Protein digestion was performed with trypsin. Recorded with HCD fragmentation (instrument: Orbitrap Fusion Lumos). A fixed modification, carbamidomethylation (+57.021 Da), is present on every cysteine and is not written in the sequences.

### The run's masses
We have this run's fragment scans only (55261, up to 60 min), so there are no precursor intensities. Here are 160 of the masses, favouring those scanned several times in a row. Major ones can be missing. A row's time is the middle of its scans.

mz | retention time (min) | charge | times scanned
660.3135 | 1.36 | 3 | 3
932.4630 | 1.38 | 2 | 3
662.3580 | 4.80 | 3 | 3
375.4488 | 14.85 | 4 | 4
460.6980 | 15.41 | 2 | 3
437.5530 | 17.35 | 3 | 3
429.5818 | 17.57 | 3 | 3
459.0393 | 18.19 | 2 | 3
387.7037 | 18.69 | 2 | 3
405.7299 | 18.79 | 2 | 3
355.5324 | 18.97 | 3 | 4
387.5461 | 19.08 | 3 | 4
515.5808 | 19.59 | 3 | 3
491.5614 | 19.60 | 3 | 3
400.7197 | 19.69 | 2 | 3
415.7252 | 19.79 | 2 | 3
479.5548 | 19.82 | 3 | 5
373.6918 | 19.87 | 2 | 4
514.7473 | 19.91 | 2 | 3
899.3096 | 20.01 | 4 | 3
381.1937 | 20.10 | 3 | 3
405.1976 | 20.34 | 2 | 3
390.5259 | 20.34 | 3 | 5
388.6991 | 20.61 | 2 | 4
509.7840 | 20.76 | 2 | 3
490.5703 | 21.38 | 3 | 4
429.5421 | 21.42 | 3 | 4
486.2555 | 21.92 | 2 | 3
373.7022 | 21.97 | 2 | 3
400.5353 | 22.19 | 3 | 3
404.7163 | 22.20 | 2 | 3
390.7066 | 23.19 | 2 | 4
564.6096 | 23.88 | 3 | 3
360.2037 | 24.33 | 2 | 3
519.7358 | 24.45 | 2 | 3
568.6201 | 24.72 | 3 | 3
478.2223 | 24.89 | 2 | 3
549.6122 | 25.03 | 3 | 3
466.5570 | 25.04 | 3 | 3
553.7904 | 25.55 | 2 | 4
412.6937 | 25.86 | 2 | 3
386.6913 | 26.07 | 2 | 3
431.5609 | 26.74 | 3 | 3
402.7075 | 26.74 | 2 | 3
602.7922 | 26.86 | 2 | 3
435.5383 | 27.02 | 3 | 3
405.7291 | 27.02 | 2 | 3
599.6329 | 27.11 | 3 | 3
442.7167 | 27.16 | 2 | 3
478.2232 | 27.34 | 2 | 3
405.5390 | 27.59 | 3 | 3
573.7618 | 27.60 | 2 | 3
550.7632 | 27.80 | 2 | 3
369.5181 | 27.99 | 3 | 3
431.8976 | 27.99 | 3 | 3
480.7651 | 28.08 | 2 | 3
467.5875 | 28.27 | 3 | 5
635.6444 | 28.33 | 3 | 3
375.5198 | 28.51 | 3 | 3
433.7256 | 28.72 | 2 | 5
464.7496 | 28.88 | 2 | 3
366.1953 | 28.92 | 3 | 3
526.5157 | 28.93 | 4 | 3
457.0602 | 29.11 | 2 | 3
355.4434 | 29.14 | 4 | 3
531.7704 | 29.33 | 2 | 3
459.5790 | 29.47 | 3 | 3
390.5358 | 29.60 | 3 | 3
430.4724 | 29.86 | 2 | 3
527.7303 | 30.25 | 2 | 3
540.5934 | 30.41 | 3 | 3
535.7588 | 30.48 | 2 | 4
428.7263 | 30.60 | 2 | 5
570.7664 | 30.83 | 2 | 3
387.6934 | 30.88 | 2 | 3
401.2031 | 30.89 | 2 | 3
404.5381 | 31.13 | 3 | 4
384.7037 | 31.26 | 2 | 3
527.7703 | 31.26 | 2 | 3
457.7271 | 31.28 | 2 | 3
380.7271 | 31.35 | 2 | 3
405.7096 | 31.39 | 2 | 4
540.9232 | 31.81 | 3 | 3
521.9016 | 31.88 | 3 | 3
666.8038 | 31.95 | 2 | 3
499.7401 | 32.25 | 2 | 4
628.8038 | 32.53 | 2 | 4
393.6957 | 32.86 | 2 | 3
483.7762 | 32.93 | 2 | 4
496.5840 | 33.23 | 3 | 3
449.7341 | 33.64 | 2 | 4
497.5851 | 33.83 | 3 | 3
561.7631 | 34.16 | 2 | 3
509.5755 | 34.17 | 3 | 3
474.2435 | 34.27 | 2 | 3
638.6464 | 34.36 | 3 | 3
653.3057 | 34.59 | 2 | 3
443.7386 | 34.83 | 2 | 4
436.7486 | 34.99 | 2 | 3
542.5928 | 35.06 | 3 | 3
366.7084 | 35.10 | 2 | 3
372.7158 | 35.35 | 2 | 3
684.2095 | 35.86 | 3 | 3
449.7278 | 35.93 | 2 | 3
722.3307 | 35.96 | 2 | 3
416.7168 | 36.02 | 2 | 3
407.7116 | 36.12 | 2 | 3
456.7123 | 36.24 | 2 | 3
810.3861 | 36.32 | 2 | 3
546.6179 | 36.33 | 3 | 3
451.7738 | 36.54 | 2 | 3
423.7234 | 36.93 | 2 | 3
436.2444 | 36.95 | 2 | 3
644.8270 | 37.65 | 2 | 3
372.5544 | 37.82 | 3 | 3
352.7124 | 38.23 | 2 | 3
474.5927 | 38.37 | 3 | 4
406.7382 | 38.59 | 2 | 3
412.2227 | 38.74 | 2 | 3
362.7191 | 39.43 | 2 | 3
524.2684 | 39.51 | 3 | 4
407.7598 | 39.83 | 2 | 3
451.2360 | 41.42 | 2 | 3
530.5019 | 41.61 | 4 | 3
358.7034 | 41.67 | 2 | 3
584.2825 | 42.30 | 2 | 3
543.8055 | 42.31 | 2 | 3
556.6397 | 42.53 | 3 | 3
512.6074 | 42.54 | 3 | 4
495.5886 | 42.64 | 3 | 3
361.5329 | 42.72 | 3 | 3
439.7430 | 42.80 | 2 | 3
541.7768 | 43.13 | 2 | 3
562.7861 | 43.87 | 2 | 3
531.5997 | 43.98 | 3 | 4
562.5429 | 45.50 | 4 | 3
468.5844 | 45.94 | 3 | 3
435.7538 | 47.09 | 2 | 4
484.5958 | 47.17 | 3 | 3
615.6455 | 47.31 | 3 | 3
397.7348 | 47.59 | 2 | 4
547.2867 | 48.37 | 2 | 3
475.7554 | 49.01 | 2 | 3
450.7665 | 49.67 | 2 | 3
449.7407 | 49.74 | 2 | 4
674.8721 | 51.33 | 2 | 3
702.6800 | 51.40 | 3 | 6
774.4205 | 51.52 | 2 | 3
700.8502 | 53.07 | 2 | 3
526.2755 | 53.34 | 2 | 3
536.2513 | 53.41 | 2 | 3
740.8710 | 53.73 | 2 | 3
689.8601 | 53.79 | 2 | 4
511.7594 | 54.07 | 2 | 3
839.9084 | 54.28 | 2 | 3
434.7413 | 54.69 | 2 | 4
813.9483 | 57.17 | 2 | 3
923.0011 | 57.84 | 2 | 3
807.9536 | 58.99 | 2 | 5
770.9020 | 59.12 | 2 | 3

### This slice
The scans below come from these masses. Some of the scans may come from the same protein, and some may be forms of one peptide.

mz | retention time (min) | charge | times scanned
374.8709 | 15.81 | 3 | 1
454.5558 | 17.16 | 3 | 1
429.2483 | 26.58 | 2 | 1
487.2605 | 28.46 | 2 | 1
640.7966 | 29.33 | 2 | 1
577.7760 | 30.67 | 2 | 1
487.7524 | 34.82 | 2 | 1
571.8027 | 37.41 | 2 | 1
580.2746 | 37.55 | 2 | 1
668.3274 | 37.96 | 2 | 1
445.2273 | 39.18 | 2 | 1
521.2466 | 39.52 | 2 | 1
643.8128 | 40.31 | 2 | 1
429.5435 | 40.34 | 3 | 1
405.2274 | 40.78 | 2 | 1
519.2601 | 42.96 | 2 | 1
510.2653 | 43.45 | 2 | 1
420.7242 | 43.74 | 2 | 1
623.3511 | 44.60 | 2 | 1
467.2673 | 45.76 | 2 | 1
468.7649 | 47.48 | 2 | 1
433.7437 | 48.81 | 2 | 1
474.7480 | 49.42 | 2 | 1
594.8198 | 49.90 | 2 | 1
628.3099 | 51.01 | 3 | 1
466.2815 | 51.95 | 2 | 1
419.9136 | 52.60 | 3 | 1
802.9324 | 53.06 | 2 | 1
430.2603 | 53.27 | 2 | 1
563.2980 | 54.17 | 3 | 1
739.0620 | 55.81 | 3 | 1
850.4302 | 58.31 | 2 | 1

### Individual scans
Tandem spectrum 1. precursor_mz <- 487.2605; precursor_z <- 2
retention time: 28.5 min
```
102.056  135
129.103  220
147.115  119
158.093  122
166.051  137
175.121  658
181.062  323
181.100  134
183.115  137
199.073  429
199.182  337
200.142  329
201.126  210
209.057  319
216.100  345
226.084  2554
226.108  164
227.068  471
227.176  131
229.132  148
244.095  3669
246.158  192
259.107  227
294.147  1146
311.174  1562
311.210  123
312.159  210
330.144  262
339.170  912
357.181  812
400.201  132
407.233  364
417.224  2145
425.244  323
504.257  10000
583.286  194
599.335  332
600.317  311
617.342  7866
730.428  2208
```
Ion assignments:
504.257	y5
617.342	y6
244.095	b2
226.084	b2-H2O
730.428	y7
417.224	y4
339.170	b3-H2O
357.181	b3
175.121	y1
227.068	b2-NH3
216.100	a2
199.182	internal II-CO
599.335	y6-H2O
600.317	y6-NH3
330.144	internal SGNA
259.107	internal SGN
201.126	internal IS
246.158	y2
229.132	y2-NH3
183.115	internal IS-H2O
102.056	a1
400.201	y4-NH3
227.176	internal II
158.093	y1-NH3
Proposed peptide: ENIISGNAR
P(correct): 0.99
Lower-ranked matches: n/a

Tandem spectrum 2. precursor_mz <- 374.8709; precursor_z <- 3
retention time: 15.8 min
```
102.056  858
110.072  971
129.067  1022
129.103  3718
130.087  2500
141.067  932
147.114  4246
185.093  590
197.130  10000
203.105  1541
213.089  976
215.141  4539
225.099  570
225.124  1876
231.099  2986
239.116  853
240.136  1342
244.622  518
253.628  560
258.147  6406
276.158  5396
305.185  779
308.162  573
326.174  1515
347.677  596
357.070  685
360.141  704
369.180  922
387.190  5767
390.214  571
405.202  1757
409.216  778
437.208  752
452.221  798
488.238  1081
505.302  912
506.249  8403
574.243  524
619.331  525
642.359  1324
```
Ion assignments:
215.141	a2
147.114	y1
129.103	y1-H2O
130.087	y1-NH3
225.124	b2-H2O
326.174	b3-H2O
642.359	y6
110.072	immonium H
505.302	y5
102.056	immonium E
305.185	y3
390.214	y7 2+
Proposed peptide: LETHHSISAK
P(correct): 0.99
Lower-ranked matches: n/a

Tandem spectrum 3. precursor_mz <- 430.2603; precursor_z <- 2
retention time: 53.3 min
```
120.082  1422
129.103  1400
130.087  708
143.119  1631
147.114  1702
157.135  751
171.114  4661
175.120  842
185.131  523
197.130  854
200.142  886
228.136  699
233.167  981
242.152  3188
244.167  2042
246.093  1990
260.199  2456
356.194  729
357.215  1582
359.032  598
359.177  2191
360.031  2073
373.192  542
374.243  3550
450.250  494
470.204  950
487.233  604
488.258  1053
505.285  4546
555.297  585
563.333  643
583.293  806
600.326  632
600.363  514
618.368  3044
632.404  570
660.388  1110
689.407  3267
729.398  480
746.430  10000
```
Ion assignments:
746.430	y7
171.114	b2
505.285	y4
374.243	y3
689.407	y6
242.152	b3
618.368	y5
260.199	y2
359.177	internal LMN
246.093	internal MN
147.114	y1
143.119	a2
357.215	y3-NH3
129.103	y1-H2O
488.258	y4-NH3
200.142	internal NL-CO
583.293	b6-NH3
157.135	internal AL-CO
130.087	y1-NH3
228.136	internal NL
600.326	b6
373.192	internal GALM
185.131	internal AL
729.398	y7-NH3
Proposed peptide: LGALMNLK
P(correct): 0.99
Lower-ranked matches: n/a

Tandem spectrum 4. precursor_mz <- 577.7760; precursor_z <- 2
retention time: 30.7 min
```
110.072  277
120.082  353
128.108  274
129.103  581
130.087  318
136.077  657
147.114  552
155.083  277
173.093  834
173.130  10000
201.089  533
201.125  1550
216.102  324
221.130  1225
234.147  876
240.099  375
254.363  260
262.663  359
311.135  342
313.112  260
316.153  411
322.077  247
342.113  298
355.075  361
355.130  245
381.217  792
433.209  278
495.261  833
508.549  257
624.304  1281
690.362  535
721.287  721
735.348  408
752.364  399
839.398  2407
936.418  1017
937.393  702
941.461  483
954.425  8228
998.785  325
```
Ion assignments:
173.130	a2
954.425	y8
839.398	y7
201.125	b2
624.304	y5
936.418	y8-H2O
234.147	y2
495.261	y4
381.217	y3
937.393	y8-NH3
129.103	y1-H2O
147.114	y1
316.153	b3
752.364	y6
120.082	immonium F
216.102	internal SQ
130.087	y1-NH3
Proposed peptide: SIDSQENFSK
P(correct): 0.99
Lower-ranked matches: n/a

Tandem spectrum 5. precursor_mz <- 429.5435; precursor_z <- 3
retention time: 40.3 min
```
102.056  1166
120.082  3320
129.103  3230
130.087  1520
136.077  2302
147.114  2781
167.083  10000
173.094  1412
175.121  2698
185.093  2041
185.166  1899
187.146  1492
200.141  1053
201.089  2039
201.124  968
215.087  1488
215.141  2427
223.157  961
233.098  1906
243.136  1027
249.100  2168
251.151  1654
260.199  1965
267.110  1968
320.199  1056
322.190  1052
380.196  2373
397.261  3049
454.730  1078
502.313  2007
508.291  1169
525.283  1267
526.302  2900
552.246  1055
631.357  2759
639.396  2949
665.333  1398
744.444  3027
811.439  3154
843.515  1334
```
Ion assignments:
129.103	y1-H2O
811.439	y7
397.261	y3
526.302	y4
147.114	y1
380.196	internal LEH
260.199	y2
233.098	a2
130.087	y1-NH3
508.291	y4-H2O
102.056	a1
454.730	y8-NH3 2+
320.199	y5 2+
Proposed peptide: EMTNGDLEHLK
P(correct): 0.99
Lower-ranked matches: n/a
Likely interfering peptide: LEAEVLEAQKR, charge 3, m/z 429.25; its peaks: y1 175.121, b2 243.136, y4 502.313, y5 631.357, y6 744.444, y7 843.515

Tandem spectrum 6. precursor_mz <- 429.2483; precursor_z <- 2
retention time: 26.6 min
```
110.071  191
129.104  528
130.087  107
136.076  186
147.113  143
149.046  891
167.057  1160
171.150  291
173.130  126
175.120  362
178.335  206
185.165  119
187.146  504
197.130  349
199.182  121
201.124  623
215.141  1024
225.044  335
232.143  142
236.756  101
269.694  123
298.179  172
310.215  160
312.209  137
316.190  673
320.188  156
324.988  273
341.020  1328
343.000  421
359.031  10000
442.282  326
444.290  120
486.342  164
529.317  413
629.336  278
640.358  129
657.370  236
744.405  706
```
Ion assignments:
744.405	y7
201.124	b2
529.317	y5
175.120	y1
442.282	y4
657.370	y6
320.188	y6-H2O 2+
232.143	y2
173.130	a2
Proposed peptide: ISQSPIGR
P(correct): 0.90
Lower-ranked matches: n/a

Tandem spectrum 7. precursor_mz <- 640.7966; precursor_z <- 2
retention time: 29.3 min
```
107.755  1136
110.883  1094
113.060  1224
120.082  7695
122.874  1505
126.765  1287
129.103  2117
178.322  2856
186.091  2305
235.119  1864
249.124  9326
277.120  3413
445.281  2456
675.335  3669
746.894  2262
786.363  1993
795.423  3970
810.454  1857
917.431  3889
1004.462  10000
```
Ion assignments:
1004.462	y9
249.124	a2
120.082	immonium F
917.431	y8
675.335	y6
277.120	b2
445.281	y4
129.103	y1-H2O
786.363	y7-NH3
Proposed peptide: FESNQDDNALK
P(correct): 0.90
Lower-ranked matches: n/a

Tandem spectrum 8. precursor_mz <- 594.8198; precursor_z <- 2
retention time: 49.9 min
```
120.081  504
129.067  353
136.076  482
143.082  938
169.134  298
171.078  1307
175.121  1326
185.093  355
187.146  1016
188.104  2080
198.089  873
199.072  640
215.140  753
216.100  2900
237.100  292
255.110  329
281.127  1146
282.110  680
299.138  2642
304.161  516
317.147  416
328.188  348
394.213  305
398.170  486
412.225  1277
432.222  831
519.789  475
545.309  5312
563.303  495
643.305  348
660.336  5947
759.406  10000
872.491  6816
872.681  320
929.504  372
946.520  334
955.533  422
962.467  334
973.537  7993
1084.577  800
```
Ion assignments:
759.406	y6
973.537	y8
872.491	y7
660.336	y5
545.309	y4
216.100	b2
299.138	b3-H2O
188.104	a2
175.121	y1
412.225	b4-H2O
187.146	internal TL-CO
198.089	b2-H2O
432.222	y3
215.140	internal TL
199.072	b2-NH3
304.161	y2
955.533	y8-H2O
317.147	b3
328.188	internal LVD
643.305	y5-NH3
Proposed peptide: NTTLVDLQER
P(correct): 0.99
Lower-ranked matches: n/a

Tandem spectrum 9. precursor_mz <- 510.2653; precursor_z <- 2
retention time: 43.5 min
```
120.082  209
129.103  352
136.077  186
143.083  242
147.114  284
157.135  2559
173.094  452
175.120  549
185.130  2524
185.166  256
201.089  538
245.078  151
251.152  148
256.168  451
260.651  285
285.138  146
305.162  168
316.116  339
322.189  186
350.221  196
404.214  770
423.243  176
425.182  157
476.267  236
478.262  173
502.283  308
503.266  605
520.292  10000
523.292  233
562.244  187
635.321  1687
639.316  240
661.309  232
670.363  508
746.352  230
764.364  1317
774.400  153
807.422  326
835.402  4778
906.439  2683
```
Ion assignments:
520.292	y4
835.402	y7
906.439	y8
157.135	a2
185.130	b2
635.321	y5
764.364	y6
503.266	y4-NH3
175.120	y1
201.089	internal AE
173.094	internal AE-CO
256.168	b3
316.116	internal AED
502.283	y4-H2O
260.651	y4 2+
143.083	internal AA
746.352	y6-H2O
120.082	immonium F
322.189	y2
423.243	y3
305.162	y2-NH3
245.078	internal ED
Proposed peptide: LAAEDPTFR
P(correct): 0.99
Lower-ranked matches: n/a
Likely interfering peptide: VLHFYNVK, charge 2, m/z 510.29; its peaks: y1 147.114, b3 350.221, y4 523.292, y5 670.363, b6 774.400, y6 807.422

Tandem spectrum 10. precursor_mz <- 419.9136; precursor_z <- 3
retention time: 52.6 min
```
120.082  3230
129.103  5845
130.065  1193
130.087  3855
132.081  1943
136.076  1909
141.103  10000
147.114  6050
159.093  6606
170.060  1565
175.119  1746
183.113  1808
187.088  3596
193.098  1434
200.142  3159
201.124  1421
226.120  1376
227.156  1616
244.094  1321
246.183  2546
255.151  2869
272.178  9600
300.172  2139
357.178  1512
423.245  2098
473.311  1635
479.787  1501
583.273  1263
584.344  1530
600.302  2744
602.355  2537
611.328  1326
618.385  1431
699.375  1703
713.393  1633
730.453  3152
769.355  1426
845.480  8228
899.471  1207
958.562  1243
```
Ion assignments:
272.178	a2
845.480	y7
159.093	immonium W
147.114	y1
129.103	y1-H2O
130.087	y1-NH3
730.453	y6
246.183	y2
602.355	y5
300.172	b2
423.245	y7 2+
473.311	y4
584.344	y5-H2O
357.178	internal ENI
479.787	y8 2+
244.094	internal EN
958.562	y8
899.471	b7
Proposed peptide: LWIDKENIVK
P(correct): 0.99
Lower-ranked matches: n/a

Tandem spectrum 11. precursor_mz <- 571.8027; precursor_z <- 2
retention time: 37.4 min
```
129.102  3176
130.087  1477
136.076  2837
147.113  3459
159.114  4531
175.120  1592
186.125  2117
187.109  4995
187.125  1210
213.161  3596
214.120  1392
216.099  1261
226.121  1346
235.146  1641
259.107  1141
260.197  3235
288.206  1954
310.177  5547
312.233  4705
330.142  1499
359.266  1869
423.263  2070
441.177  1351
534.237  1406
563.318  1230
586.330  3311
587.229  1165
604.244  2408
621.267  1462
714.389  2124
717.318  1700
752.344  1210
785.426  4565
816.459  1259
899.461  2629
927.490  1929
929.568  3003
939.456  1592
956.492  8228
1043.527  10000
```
Ion assignments:
1043.527	y9
956.492	y8
310.177	y2
187.109	b2
785.426	y6
159.114	a2
147.113	y1
586.330	y4
129.102	y1-H2O
136.076	immonium Y
899.461	y7
714.389	y5
423.263	y3
939.456	y8-NH3
330.142	internal SGNA
130.087	y1-NH3
226.121	b3-H2O
259.107	internal SGN
Proposed peptide: VSGNAQYIYK
P(correct): 0.99
Lower-ranked matches: n/a

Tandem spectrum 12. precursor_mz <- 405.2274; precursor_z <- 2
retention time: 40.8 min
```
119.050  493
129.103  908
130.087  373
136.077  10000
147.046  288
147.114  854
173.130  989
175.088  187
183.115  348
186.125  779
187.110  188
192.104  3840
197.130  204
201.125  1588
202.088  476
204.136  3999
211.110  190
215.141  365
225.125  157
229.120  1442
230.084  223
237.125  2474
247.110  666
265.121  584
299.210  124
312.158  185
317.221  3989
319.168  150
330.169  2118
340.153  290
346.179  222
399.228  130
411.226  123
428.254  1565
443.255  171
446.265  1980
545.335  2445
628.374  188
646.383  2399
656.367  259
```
Ion assignments:
136.077	immonium Y
204.136	y2
317.221	y3
237.125	a2
545.335	y5
646.383	y6
330.169	internal TVE
446.265	y4
201.125	internal TV
428.254	y4-H2O
229.120	internal VE
173.130	internal TV-CO
129.103	y1-H2O
147.114	y1
186.125	y2-H2O
247.110	b2-H2O
265.121	b2
130.087	y1-NH3
183.115	internal TV-H2O
346.179	b3-H2O
211.110	internal VE-H2O
187.110	y2-NH3
628.374	y6-H2O
312.158	internal TVE-H2O
443.255	internal TVEI
399.228	internal VEIG
299.210	y3-H2O
Proposed peptide: YTVEIGK
P(correct): 0.99
Lower-ranked matches: n/a

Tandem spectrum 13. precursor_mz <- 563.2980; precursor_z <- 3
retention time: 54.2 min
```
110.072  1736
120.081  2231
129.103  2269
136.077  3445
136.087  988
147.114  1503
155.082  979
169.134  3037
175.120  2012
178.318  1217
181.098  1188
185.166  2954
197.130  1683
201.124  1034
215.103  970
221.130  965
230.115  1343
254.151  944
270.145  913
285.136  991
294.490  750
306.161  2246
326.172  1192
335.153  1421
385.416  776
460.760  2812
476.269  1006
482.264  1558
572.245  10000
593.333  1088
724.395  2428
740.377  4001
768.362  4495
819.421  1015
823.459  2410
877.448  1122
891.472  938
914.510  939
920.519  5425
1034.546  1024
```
Ion assignments:
572.245	b5
920.519	y8
768.362	b7
740.377	a7
136.077	immonium Y
169.134	internal PV-CO
460.760	y8 2+
724.395	y6
823.459	y7
129.103	y1-H2O
197.130	internal PV
482.264	y4
147.114	y1
335.153	b6 2+
326.172	internal EPV
Proposed peptide: DRGNEPVPVEITAYK
P(correct): 0.99
Lower-ranked matches: n/a

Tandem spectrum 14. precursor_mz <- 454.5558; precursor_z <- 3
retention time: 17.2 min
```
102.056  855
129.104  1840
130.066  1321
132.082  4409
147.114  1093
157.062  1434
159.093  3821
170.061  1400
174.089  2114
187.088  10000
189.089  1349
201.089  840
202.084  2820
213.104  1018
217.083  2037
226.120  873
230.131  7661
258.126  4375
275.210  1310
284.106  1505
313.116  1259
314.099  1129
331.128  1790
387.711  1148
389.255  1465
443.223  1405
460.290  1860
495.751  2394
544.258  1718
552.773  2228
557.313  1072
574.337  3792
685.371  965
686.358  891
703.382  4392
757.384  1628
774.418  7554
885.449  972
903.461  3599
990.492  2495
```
Ion assignments:
230.131	a2
774.418	y7
703.382	y6
258.126	b2
159.093	immonium W
574.337	y5
903.461	y8
202.084	internal NS
990.492	y9
495.751	y9 2+
552.773	y10 2+
174.089	internal NS-CO
217.083	internal SE
460.290	y4
129.104	y1-H2O
331.128	internal NSE
544.258	y10-NH3 2+
757.384	y7-NH3
389.255	y3
189.089	internal SE-CO
275.210	y2
313.116	internal NSE-H2O
387.711	y7 2+
147.114	y1
557.313	y5-NH3
885.449	y8-H2O
685.371	y6-H2O
686.358	y6-NH3
102.056	immonium E
201.089	internal EA
Proposed peptide: AWNSEAENANKK
P(correct): 0.99
Lower-ranked matches: n/a

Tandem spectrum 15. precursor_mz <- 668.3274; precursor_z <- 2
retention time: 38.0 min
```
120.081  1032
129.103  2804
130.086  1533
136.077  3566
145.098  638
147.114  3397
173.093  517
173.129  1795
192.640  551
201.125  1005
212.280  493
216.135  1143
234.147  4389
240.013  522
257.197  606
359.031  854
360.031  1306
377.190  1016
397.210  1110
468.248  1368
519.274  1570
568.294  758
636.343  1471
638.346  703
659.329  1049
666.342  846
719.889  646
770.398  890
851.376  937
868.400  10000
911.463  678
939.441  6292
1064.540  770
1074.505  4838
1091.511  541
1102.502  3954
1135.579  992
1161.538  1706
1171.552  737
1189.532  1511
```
Ion assignments:
868.400	b7
939.441	b8
1074.505	a9
234.147	y2
1102.502	b9
136.077	immonium Y
147.114	y1
129.103	y1-H2O
1161.538	y10-H2O
519.274	b4
130.086	y1-NH3
1189.532	b10
468.248	y4
216.135	y2-H2O
397.210	y3
120.081	immonium F
377.190	b6 2+
851.376	b7-NH3
666.342	b5
638.346	a5
Proposed peptide: RAYQFSDAYSK
P(correct): 0.99
Lower-ranked matches: n/a

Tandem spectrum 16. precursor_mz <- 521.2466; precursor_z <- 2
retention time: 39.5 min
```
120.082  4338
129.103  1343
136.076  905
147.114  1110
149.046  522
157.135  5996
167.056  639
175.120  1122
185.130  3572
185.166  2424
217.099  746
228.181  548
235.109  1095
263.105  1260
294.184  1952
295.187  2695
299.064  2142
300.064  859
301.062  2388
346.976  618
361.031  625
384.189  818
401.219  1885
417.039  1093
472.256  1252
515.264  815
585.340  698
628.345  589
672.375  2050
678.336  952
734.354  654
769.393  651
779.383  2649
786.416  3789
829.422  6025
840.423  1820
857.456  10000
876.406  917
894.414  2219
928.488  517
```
Ion assignments:
120.082	immonium F
779.383	y7
894.414	y8
129.103	y1-H2O
263.105	b2
147.114	y1
235.109	a2
678.336	y6
876.406	y8-H2O
Proposed peptide: FDTSDESLK
P(correct): 0.99
Lower-ranked matches: n/a

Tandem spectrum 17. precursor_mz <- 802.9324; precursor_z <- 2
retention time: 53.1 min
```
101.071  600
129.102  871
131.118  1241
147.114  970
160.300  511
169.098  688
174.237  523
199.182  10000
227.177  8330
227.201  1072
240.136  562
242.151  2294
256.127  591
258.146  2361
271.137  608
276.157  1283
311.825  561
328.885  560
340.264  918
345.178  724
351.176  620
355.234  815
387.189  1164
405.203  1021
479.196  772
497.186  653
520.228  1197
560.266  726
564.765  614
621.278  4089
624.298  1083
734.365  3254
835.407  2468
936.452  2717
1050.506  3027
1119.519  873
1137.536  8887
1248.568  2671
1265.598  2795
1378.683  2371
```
Ion assignments:
199.182	a2
1137.536	y10
227.177	b2
621.278	y5
734.365	y6
1050.506	y9
1265.598	y11
936.452	y8
1248.568	y11-NH3
835.407	y7
1378.683	y12
258.146	y2-H2O
242.151	internal LQ
276.157	y2
520.228	y4
387.189	y3-H2O
624.298	y11-H2O 2+
405.203	y3
147.114	y1
340.264	b3
1119.519	y10-H2O
129.102	y1-H2O
355.234	internal ILQ
560.266	y10-H2O 2+
101.071	immonium Q
Proposed peptide: LILQSNTTLTDEEK
P(correct): 0.99
Lower-ranked matches: n/a

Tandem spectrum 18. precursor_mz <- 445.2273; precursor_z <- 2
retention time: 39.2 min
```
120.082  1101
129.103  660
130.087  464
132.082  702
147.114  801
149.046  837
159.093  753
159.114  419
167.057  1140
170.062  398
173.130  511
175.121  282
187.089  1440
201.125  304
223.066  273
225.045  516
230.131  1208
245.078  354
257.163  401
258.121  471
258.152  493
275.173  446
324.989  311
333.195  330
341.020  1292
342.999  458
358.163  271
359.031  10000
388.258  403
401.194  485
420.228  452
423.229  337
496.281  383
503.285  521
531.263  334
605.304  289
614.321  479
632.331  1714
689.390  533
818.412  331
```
Ion assignments:
632.331	y5
230.131	a2
147.114	y1
159.093	immonium W
129.103	y1-H2O
503.285	y4
401.194	y6-NH3 2+
614.321	y5-H2O
130.087	y1-NH3
275.173	y2
388.258	y3
257.163	y2-H2O
818.412	y6
358.163	internal EDI
Proposed peptide: AWEDIQK
P(correct): 0.99
Lower-ranked matches: n/a

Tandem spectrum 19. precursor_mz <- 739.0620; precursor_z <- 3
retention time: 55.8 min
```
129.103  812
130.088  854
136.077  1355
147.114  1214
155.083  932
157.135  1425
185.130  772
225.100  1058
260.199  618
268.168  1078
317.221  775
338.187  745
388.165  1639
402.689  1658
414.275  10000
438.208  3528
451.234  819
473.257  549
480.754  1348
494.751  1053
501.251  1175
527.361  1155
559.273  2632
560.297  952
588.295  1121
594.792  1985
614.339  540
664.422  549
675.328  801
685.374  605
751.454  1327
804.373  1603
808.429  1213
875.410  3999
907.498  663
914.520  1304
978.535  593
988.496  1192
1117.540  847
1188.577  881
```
Ion assignments:
414.275	y4
875.410	b8
438.208	b8 2+
559.273	b10 2+
594.792	b11 2+
402.689	b7 2+
388.165	internal YSH
804.373	b7
157.135	a2
136.077	immonium Y
751.454	y7
914.520	y8
147.114	y1
988.496	b9
501.251	internal LYSH
527.361	y5
588.295	b5
268.168	internal IPG
225.100	internal HS
494.751	b9 2+
560.297	a5
155.083	internal PG
1188.577	b11
130.088	y1-NH3
1117.540	b10
451.234	b4
129.103	y1-H2O
675.328	b6
317.221	y3
185.130	b2
338.187	internal SHI
260.199	y2
664.422	y6
Proposed peptide: ALEHHSEAIEALYSHIPGLK
P(correct): 0.99
Lower-ranked matches: n/a

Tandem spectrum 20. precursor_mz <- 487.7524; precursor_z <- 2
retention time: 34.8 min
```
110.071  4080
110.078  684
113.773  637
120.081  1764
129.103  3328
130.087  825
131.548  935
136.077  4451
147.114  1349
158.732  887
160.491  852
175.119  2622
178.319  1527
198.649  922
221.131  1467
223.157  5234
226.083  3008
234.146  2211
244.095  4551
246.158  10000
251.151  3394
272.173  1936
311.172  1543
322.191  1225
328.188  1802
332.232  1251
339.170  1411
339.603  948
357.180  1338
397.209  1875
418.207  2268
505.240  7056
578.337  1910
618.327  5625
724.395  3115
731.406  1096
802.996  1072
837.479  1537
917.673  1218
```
Against scan 1, this peptide measures about 0.98 Da heavier. Recurring here: scan 1's b2, b3, y1 and y2. Shifted by that mass: scan 1's y4 to 418.207, y5 to 505.240, y6 to 618.327, y7 to 731.406.
Ion assignments:
246.158	y2
505.240	y5
618.327	y6
244.095	b2
226.083	b2-H2O
175.119	y1
418.207	y4
339.170	b3-H2O
357.180	b3
731.406	y7
Proposed peptide: ENIISGN(deam)AR
P(correct): 0.99
Lower-ranked matches: n/a

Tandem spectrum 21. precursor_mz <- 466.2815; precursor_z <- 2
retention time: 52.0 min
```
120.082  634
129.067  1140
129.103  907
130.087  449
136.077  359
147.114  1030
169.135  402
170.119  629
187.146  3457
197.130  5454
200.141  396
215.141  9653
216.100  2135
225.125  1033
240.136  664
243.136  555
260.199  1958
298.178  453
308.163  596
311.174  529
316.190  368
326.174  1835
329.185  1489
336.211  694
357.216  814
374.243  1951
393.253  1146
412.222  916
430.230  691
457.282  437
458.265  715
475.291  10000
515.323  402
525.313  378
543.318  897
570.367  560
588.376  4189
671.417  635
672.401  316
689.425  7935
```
Ion assignments:
475.291	y4
215.141	a2
689.425	y6
588.376	y5
216.100	internal TN
260.199	y2
374.243	y3
326.174	b3-H2O
329.185	internal LTN
225.125	b2-H2O
147.114	y1
129.103	y1-H2O
357.216	y3-NH3
458.265	y4-NH3
336.211	y6-H2O 2+
430.230	internal TLTN
671.417	y6-H2O
570.367	y5-H2O
243.136	b2
311.174	internal LTN-H2O
130.087	y1-NH3
457.282	y4-H2O
316.190	a3
672.401	y6-NH3
Proposed peptide: EITLTNLK
P(correct): 0.99
Lower-ranked matches: n/a

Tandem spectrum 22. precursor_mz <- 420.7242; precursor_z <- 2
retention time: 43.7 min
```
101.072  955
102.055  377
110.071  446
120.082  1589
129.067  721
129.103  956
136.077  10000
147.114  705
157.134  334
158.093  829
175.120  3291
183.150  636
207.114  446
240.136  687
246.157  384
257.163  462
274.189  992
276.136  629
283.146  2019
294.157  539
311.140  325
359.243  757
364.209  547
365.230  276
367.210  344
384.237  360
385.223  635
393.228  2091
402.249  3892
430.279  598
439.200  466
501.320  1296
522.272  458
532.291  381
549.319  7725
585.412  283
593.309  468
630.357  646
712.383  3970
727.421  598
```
Ion assignments:
136.077	immonium Y
549.319	y4
712.383	y5
402.249	y3
175.120	y1
283.146	internal YF-CO
120.082	immonium F
274.189	y2
101.072	a2
158.093	y1-NH3
129.067	b2
385.223	y3-NH3
276.136	internal FQ
439.200	b4
257.163	y2-NH3
532.291	y4-NH3
384.237	y3-H2O
311.140	internal YF
Proposed peptide: GAYFQVR
P(correct): 0.99
Lower-ranked matches: n/a

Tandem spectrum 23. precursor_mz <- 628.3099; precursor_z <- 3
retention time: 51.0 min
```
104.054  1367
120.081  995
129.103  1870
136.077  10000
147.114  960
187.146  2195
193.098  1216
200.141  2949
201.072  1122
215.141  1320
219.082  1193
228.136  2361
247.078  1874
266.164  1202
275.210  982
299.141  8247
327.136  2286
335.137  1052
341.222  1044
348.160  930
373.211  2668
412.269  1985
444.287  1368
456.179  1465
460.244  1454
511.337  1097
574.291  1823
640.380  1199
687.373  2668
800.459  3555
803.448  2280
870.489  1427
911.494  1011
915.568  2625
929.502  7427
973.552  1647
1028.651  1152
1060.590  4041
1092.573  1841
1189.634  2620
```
Ion assignments:
136.077	immonium Y
1060.590	y9
1189.634	y10
803.448	y6
412.269	y3
247.078	b2
129.103	y1-H2O
973.552	y8
104.054	immonium M
640.380	y5
219.082	a2
511.337	y4
335.137	internal GYN
275.210	y2
147.114	y1
Proposed peptide: MDGYNLESGLYEVHKK
P(correct): 0.99
Lower-ranked matches: n/a

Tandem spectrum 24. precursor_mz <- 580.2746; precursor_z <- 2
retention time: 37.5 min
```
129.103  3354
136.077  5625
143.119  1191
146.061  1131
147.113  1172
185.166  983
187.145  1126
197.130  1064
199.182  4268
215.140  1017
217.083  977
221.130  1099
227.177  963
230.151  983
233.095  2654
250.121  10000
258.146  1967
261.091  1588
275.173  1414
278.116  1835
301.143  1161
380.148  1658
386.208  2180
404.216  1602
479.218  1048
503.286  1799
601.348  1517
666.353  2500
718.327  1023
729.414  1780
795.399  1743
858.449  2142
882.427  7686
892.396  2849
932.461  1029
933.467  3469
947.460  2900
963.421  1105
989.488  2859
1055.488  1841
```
Ion assignments:
250.121	a2
882.427	y7
136.077	immonium Y
129.103	y1-H2O
666.353	y5
386.208	y3-H2O
258.146	y2-NH3
278.116	b2
503.286	y4
795.399	y6
380.148	internal YSE
404.216	y3
261.091	b2-NH3
275.173	y2
147.113	y1
479.218	internal SEYV
217.083	internal SE
Proposed peptide: NYSEYVEQK
P(correct): 0.99
Lower-ranked matches: n/a

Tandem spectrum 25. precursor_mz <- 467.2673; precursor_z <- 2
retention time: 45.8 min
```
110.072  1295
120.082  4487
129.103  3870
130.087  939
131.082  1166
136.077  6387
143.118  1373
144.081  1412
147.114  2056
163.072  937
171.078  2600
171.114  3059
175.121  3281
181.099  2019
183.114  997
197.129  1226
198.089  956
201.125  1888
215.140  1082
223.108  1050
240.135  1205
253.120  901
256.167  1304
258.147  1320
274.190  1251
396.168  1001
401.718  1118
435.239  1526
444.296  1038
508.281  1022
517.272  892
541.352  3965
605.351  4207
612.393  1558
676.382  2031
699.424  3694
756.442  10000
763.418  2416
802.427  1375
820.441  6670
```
Ion assignments:
756.442	y8-CH4SO
820.441	y8
605.351	y5
541.352	y5-CH4SO
699.424	y7-CH4SO
175.121	y1
171.114	b2
763.418	y7
676.382	y6
435.239	y3
802.427	y8-H2O
143.118	a2
258.147	b3
240.135	b3-H2O
401.718	y8-H2O 2+
Proposed peptide: IGSAGIM(ox)LR
P(correct): 0.99
Lower-ranked matches: n/a

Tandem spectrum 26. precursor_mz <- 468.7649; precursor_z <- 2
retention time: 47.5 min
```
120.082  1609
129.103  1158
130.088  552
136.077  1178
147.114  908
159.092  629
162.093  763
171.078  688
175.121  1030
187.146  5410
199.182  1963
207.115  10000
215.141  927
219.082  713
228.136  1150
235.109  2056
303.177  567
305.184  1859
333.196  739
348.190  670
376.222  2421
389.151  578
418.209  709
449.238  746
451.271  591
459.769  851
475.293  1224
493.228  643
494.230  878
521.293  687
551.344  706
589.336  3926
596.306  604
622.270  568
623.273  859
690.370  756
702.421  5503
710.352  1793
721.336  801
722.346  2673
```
Ion assignments:
589.336	b5
199.182	a2
710.352	y6
120.082	immonium F
129.103	y1-H2O
147.114	y1
449.238	y4
348.190	y3
596.306	y5
130.088	y1-NH3
Proposed peptide: LLNFTNSK
P(correct): 0.99
Lower-ranked matches: n/a

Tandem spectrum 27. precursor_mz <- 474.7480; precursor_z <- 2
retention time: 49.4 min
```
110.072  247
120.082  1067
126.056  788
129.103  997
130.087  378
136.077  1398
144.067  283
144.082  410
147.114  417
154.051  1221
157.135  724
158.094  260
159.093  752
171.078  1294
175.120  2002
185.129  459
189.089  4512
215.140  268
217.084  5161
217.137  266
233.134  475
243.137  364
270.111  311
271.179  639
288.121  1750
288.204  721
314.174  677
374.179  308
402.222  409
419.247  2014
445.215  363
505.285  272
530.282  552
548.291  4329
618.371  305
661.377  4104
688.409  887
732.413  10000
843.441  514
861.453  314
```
Ion assignments:
732.413	y6
217.084	b2
189.089	a2
548.291	y4
661.377	y5
419.247	y3
175.120	y1
288.121	b3
157.135	internal AL-CO
288.204	y2
314.174	internal EAL
271.179	y2-NH3
530.282	y4-H2O
843.441	y7-H2O
185.129	internal AL
402.222	y3-NH3
243.137	internal LE
445.215	internal ALEM
861.453	y7
270.111	b3-H2O
374.179	internal LEM
215.140	internal LE-CO
158.094	y1-NH3
Proposed peptide: SEALEMIR
P(correct): 0.99
Lower-ranked matches: n/a

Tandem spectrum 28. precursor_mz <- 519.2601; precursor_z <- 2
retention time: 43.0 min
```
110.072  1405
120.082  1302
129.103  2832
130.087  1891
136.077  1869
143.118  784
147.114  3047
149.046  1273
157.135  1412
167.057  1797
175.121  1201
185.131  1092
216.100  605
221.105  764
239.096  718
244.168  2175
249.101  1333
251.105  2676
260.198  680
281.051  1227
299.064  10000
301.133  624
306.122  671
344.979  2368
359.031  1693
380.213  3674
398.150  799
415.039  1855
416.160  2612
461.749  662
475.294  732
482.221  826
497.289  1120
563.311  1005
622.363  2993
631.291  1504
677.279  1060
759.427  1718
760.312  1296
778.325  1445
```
Ion assignments:
380.213	y6 2+
147.114	y1
622.363	y5
129.103	y1-H2O
251.105	a2
416.160	b3
130.087	y1-NH3
136.077	immonium Y
759.427	y6
778.325	b6
110.072	immonium H
120.082	immonium F
760.312	b6-H2O
677.279	b5
398.150	b3-H2O
475.294	y4
260.198	y2
461.749	y7 2+
301.133	internal YH
216.100	internal NT
Proposed peptide: DYHFNTLK
P(correct): 0.99
Lower-ranked matches: n/a

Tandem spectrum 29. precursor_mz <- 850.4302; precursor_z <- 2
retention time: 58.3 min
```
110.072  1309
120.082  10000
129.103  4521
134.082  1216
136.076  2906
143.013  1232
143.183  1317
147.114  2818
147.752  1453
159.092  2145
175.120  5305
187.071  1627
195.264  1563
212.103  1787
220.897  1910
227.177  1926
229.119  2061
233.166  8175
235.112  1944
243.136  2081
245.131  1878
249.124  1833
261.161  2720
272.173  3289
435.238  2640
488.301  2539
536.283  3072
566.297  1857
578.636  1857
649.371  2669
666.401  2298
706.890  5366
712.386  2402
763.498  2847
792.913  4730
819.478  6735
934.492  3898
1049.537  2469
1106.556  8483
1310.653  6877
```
Ion assignments:
120.082	immonium F
1106.556	y10
233.166	a2
1310.653	y12
819.478	y7
175.120	y1
934.492	y8
272.173	y2
536.283	y4
136.076	immonium Y
261.161	b2
649.371	y5
435.238	y3
1049.537	y9
227.177	internal LI
187.071	internal EG
Proposed peptide: LFEGFGDDGLITYPR
P(correct): 0.99
Lower-ranked matches: n/a

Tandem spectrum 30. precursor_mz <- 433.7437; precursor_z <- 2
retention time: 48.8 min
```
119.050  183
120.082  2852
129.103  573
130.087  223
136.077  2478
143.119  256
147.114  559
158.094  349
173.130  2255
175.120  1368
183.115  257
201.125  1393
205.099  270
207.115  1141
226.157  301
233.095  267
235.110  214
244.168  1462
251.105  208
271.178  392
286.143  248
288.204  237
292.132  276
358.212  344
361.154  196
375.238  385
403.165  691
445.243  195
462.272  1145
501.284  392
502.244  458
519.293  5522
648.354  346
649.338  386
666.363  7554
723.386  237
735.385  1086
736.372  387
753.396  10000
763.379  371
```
Ion assignments:
753.396	y7
666.363	y6
519.293	y5
120.082	immonium F
173.130	a2
201.125	b2
175.120	y1
462.272	y4
207.115	internal SF-CO
735.385	y7-H2O
501.284	y5-H2O
271.178	y2-NH3
736.372	y7-NH3
649.338	y6-NH3
375.238	y3
158.094	y1-NH3
648.354	y6-H2O
358.212	y3-NH3
292.132	internal SFG
205.099	internal FG
183.115	b2-H2O
288.204	y2
235.110	internal SF
445.243	y4-NH3
Proposed peptide: ISFGSSLR
P(correct): 0.99
Lower-ranked matches: n/a

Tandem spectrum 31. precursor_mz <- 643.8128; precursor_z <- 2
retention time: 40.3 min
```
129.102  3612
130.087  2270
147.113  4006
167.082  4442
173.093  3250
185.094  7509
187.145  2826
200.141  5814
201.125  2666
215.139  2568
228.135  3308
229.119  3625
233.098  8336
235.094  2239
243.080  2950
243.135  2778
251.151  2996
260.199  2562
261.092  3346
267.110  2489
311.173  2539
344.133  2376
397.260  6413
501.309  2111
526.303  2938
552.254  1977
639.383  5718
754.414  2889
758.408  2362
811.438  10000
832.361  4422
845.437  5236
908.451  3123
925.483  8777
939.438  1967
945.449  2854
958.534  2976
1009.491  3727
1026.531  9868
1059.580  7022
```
The same neutral mass as scan 5, at another charge and at about the same time. Recurring here: scan 5's y1, y2, y3, y4 and y7.
Ion assignments:
811.438	y7
1026.531	y9
925.483	y8
233.098	a2
397.260	y3
639.383	y5
147.113	y1
229.119	internal DL
129.102	y1-H2O
261.092	b2
908.451	y8-NH3
251.151	internal HL
243.080	b2-H2O
526.303	y4
754.414	y6
243.135	internal LE
201.125	internal DL-CO
215.139	internal LE-CO
260.199	y2
267.110	internal EH
344.133	b3-H2O
130.087	y1-NH3
Proposed peptide: EMTNGDLEHLK
P(correct): 0.99
Lower-ranked matches: n/a

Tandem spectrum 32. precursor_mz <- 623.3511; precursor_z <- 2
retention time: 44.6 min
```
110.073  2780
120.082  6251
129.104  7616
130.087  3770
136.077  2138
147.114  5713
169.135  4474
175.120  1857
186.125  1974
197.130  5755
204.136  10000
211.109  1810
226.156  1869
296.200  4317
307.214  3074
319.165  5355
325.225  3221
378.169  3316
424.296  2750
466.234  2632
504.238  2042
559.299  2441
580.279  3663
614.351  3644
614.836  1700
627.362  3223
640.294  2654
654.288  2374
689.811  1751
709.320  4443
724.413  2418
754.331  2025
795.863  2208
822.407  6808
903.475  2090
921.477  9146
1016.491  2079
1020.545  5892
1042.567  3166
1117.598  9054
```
Ion assignments:
204.136	y2
921.477	y8
1117.598	y10
129.104	y1-H2O
822.407	y7
120.082	immonium F
1020.545	y9
197.130	internal PV
147.114	y1
319.165	y3
169.135	internal PV-CO
709.320	y6
296.200	internal PVV
130.087	y1-NH3
580.279	y5
614.351	prec-H2O 2+
325.225	b3
1042.567	b9
307.214	b3-H2O
424.296	b4
466.234	y4
559.299	y10 2+
186.125	y2-H2O
226.156	b2
614.836	prec-NH3 2+
Proposed peptide: KPVVLENFN(deam)GK
P(correct): 0.99
Lower-ranked matches: n/a

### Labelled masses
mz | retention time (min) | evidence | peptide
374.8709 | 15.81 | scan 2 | LETHHSISAK
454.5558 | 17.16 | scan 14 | AWNSEAENANKK
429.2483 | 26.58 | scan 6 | ISQSPIGR
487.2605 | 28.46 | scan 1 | ENIISGNAR
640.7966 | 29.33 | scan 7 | FESNQDDNALK
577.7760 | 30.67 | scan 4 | SIDSQENFSK
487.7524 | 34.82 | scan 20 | ENIISGN(deam)AR
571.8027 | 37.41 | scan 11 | VSGNAQYIYK
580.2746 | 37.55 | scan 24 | NYSEYVEQK
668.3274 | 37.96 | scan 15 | RAYQFSDAYSK
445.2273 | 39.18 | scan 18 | AWEDIQK
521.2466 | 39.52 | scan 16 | FDTSDESLK
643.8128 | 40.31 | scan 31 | EMTNGDLEHLK
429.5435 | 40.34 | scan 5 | EMTNGDLEHLK
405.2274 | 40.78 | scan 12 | YTVEIGK
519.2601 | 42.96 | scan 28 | DYHFNTLK
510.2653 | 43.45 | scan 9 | LAAEDPTFR
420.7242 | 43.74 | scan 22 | GAYFQVR
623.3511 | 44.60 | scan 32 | KPVVLENFN(deam)GK
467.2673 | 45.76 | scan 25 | IGSAGIM(ox)LR
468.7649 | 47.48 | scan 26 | LLNFTNSK
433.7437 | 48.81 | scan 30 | ISFGSSLR
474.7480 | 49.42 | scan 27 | SEALEMIR
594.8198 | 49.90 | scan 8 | NTTLVDLQER
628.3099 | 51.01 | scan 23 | MDGYNLESGLYEVHKK
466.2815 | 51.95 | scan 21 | EITLTNLK
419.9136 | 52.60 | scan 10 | LWIDKENIVK
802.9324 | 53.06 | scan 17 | LILQSNTTLTDEEK
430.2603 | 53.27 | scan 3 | LGALMNLK
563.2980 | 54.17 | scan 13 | DRGNEPVPVEITAYK
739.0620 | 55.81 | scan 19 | ALEHHSEAIEALYSHIPGLK
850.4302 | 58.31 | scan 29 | LFEGFGDDGLITYPR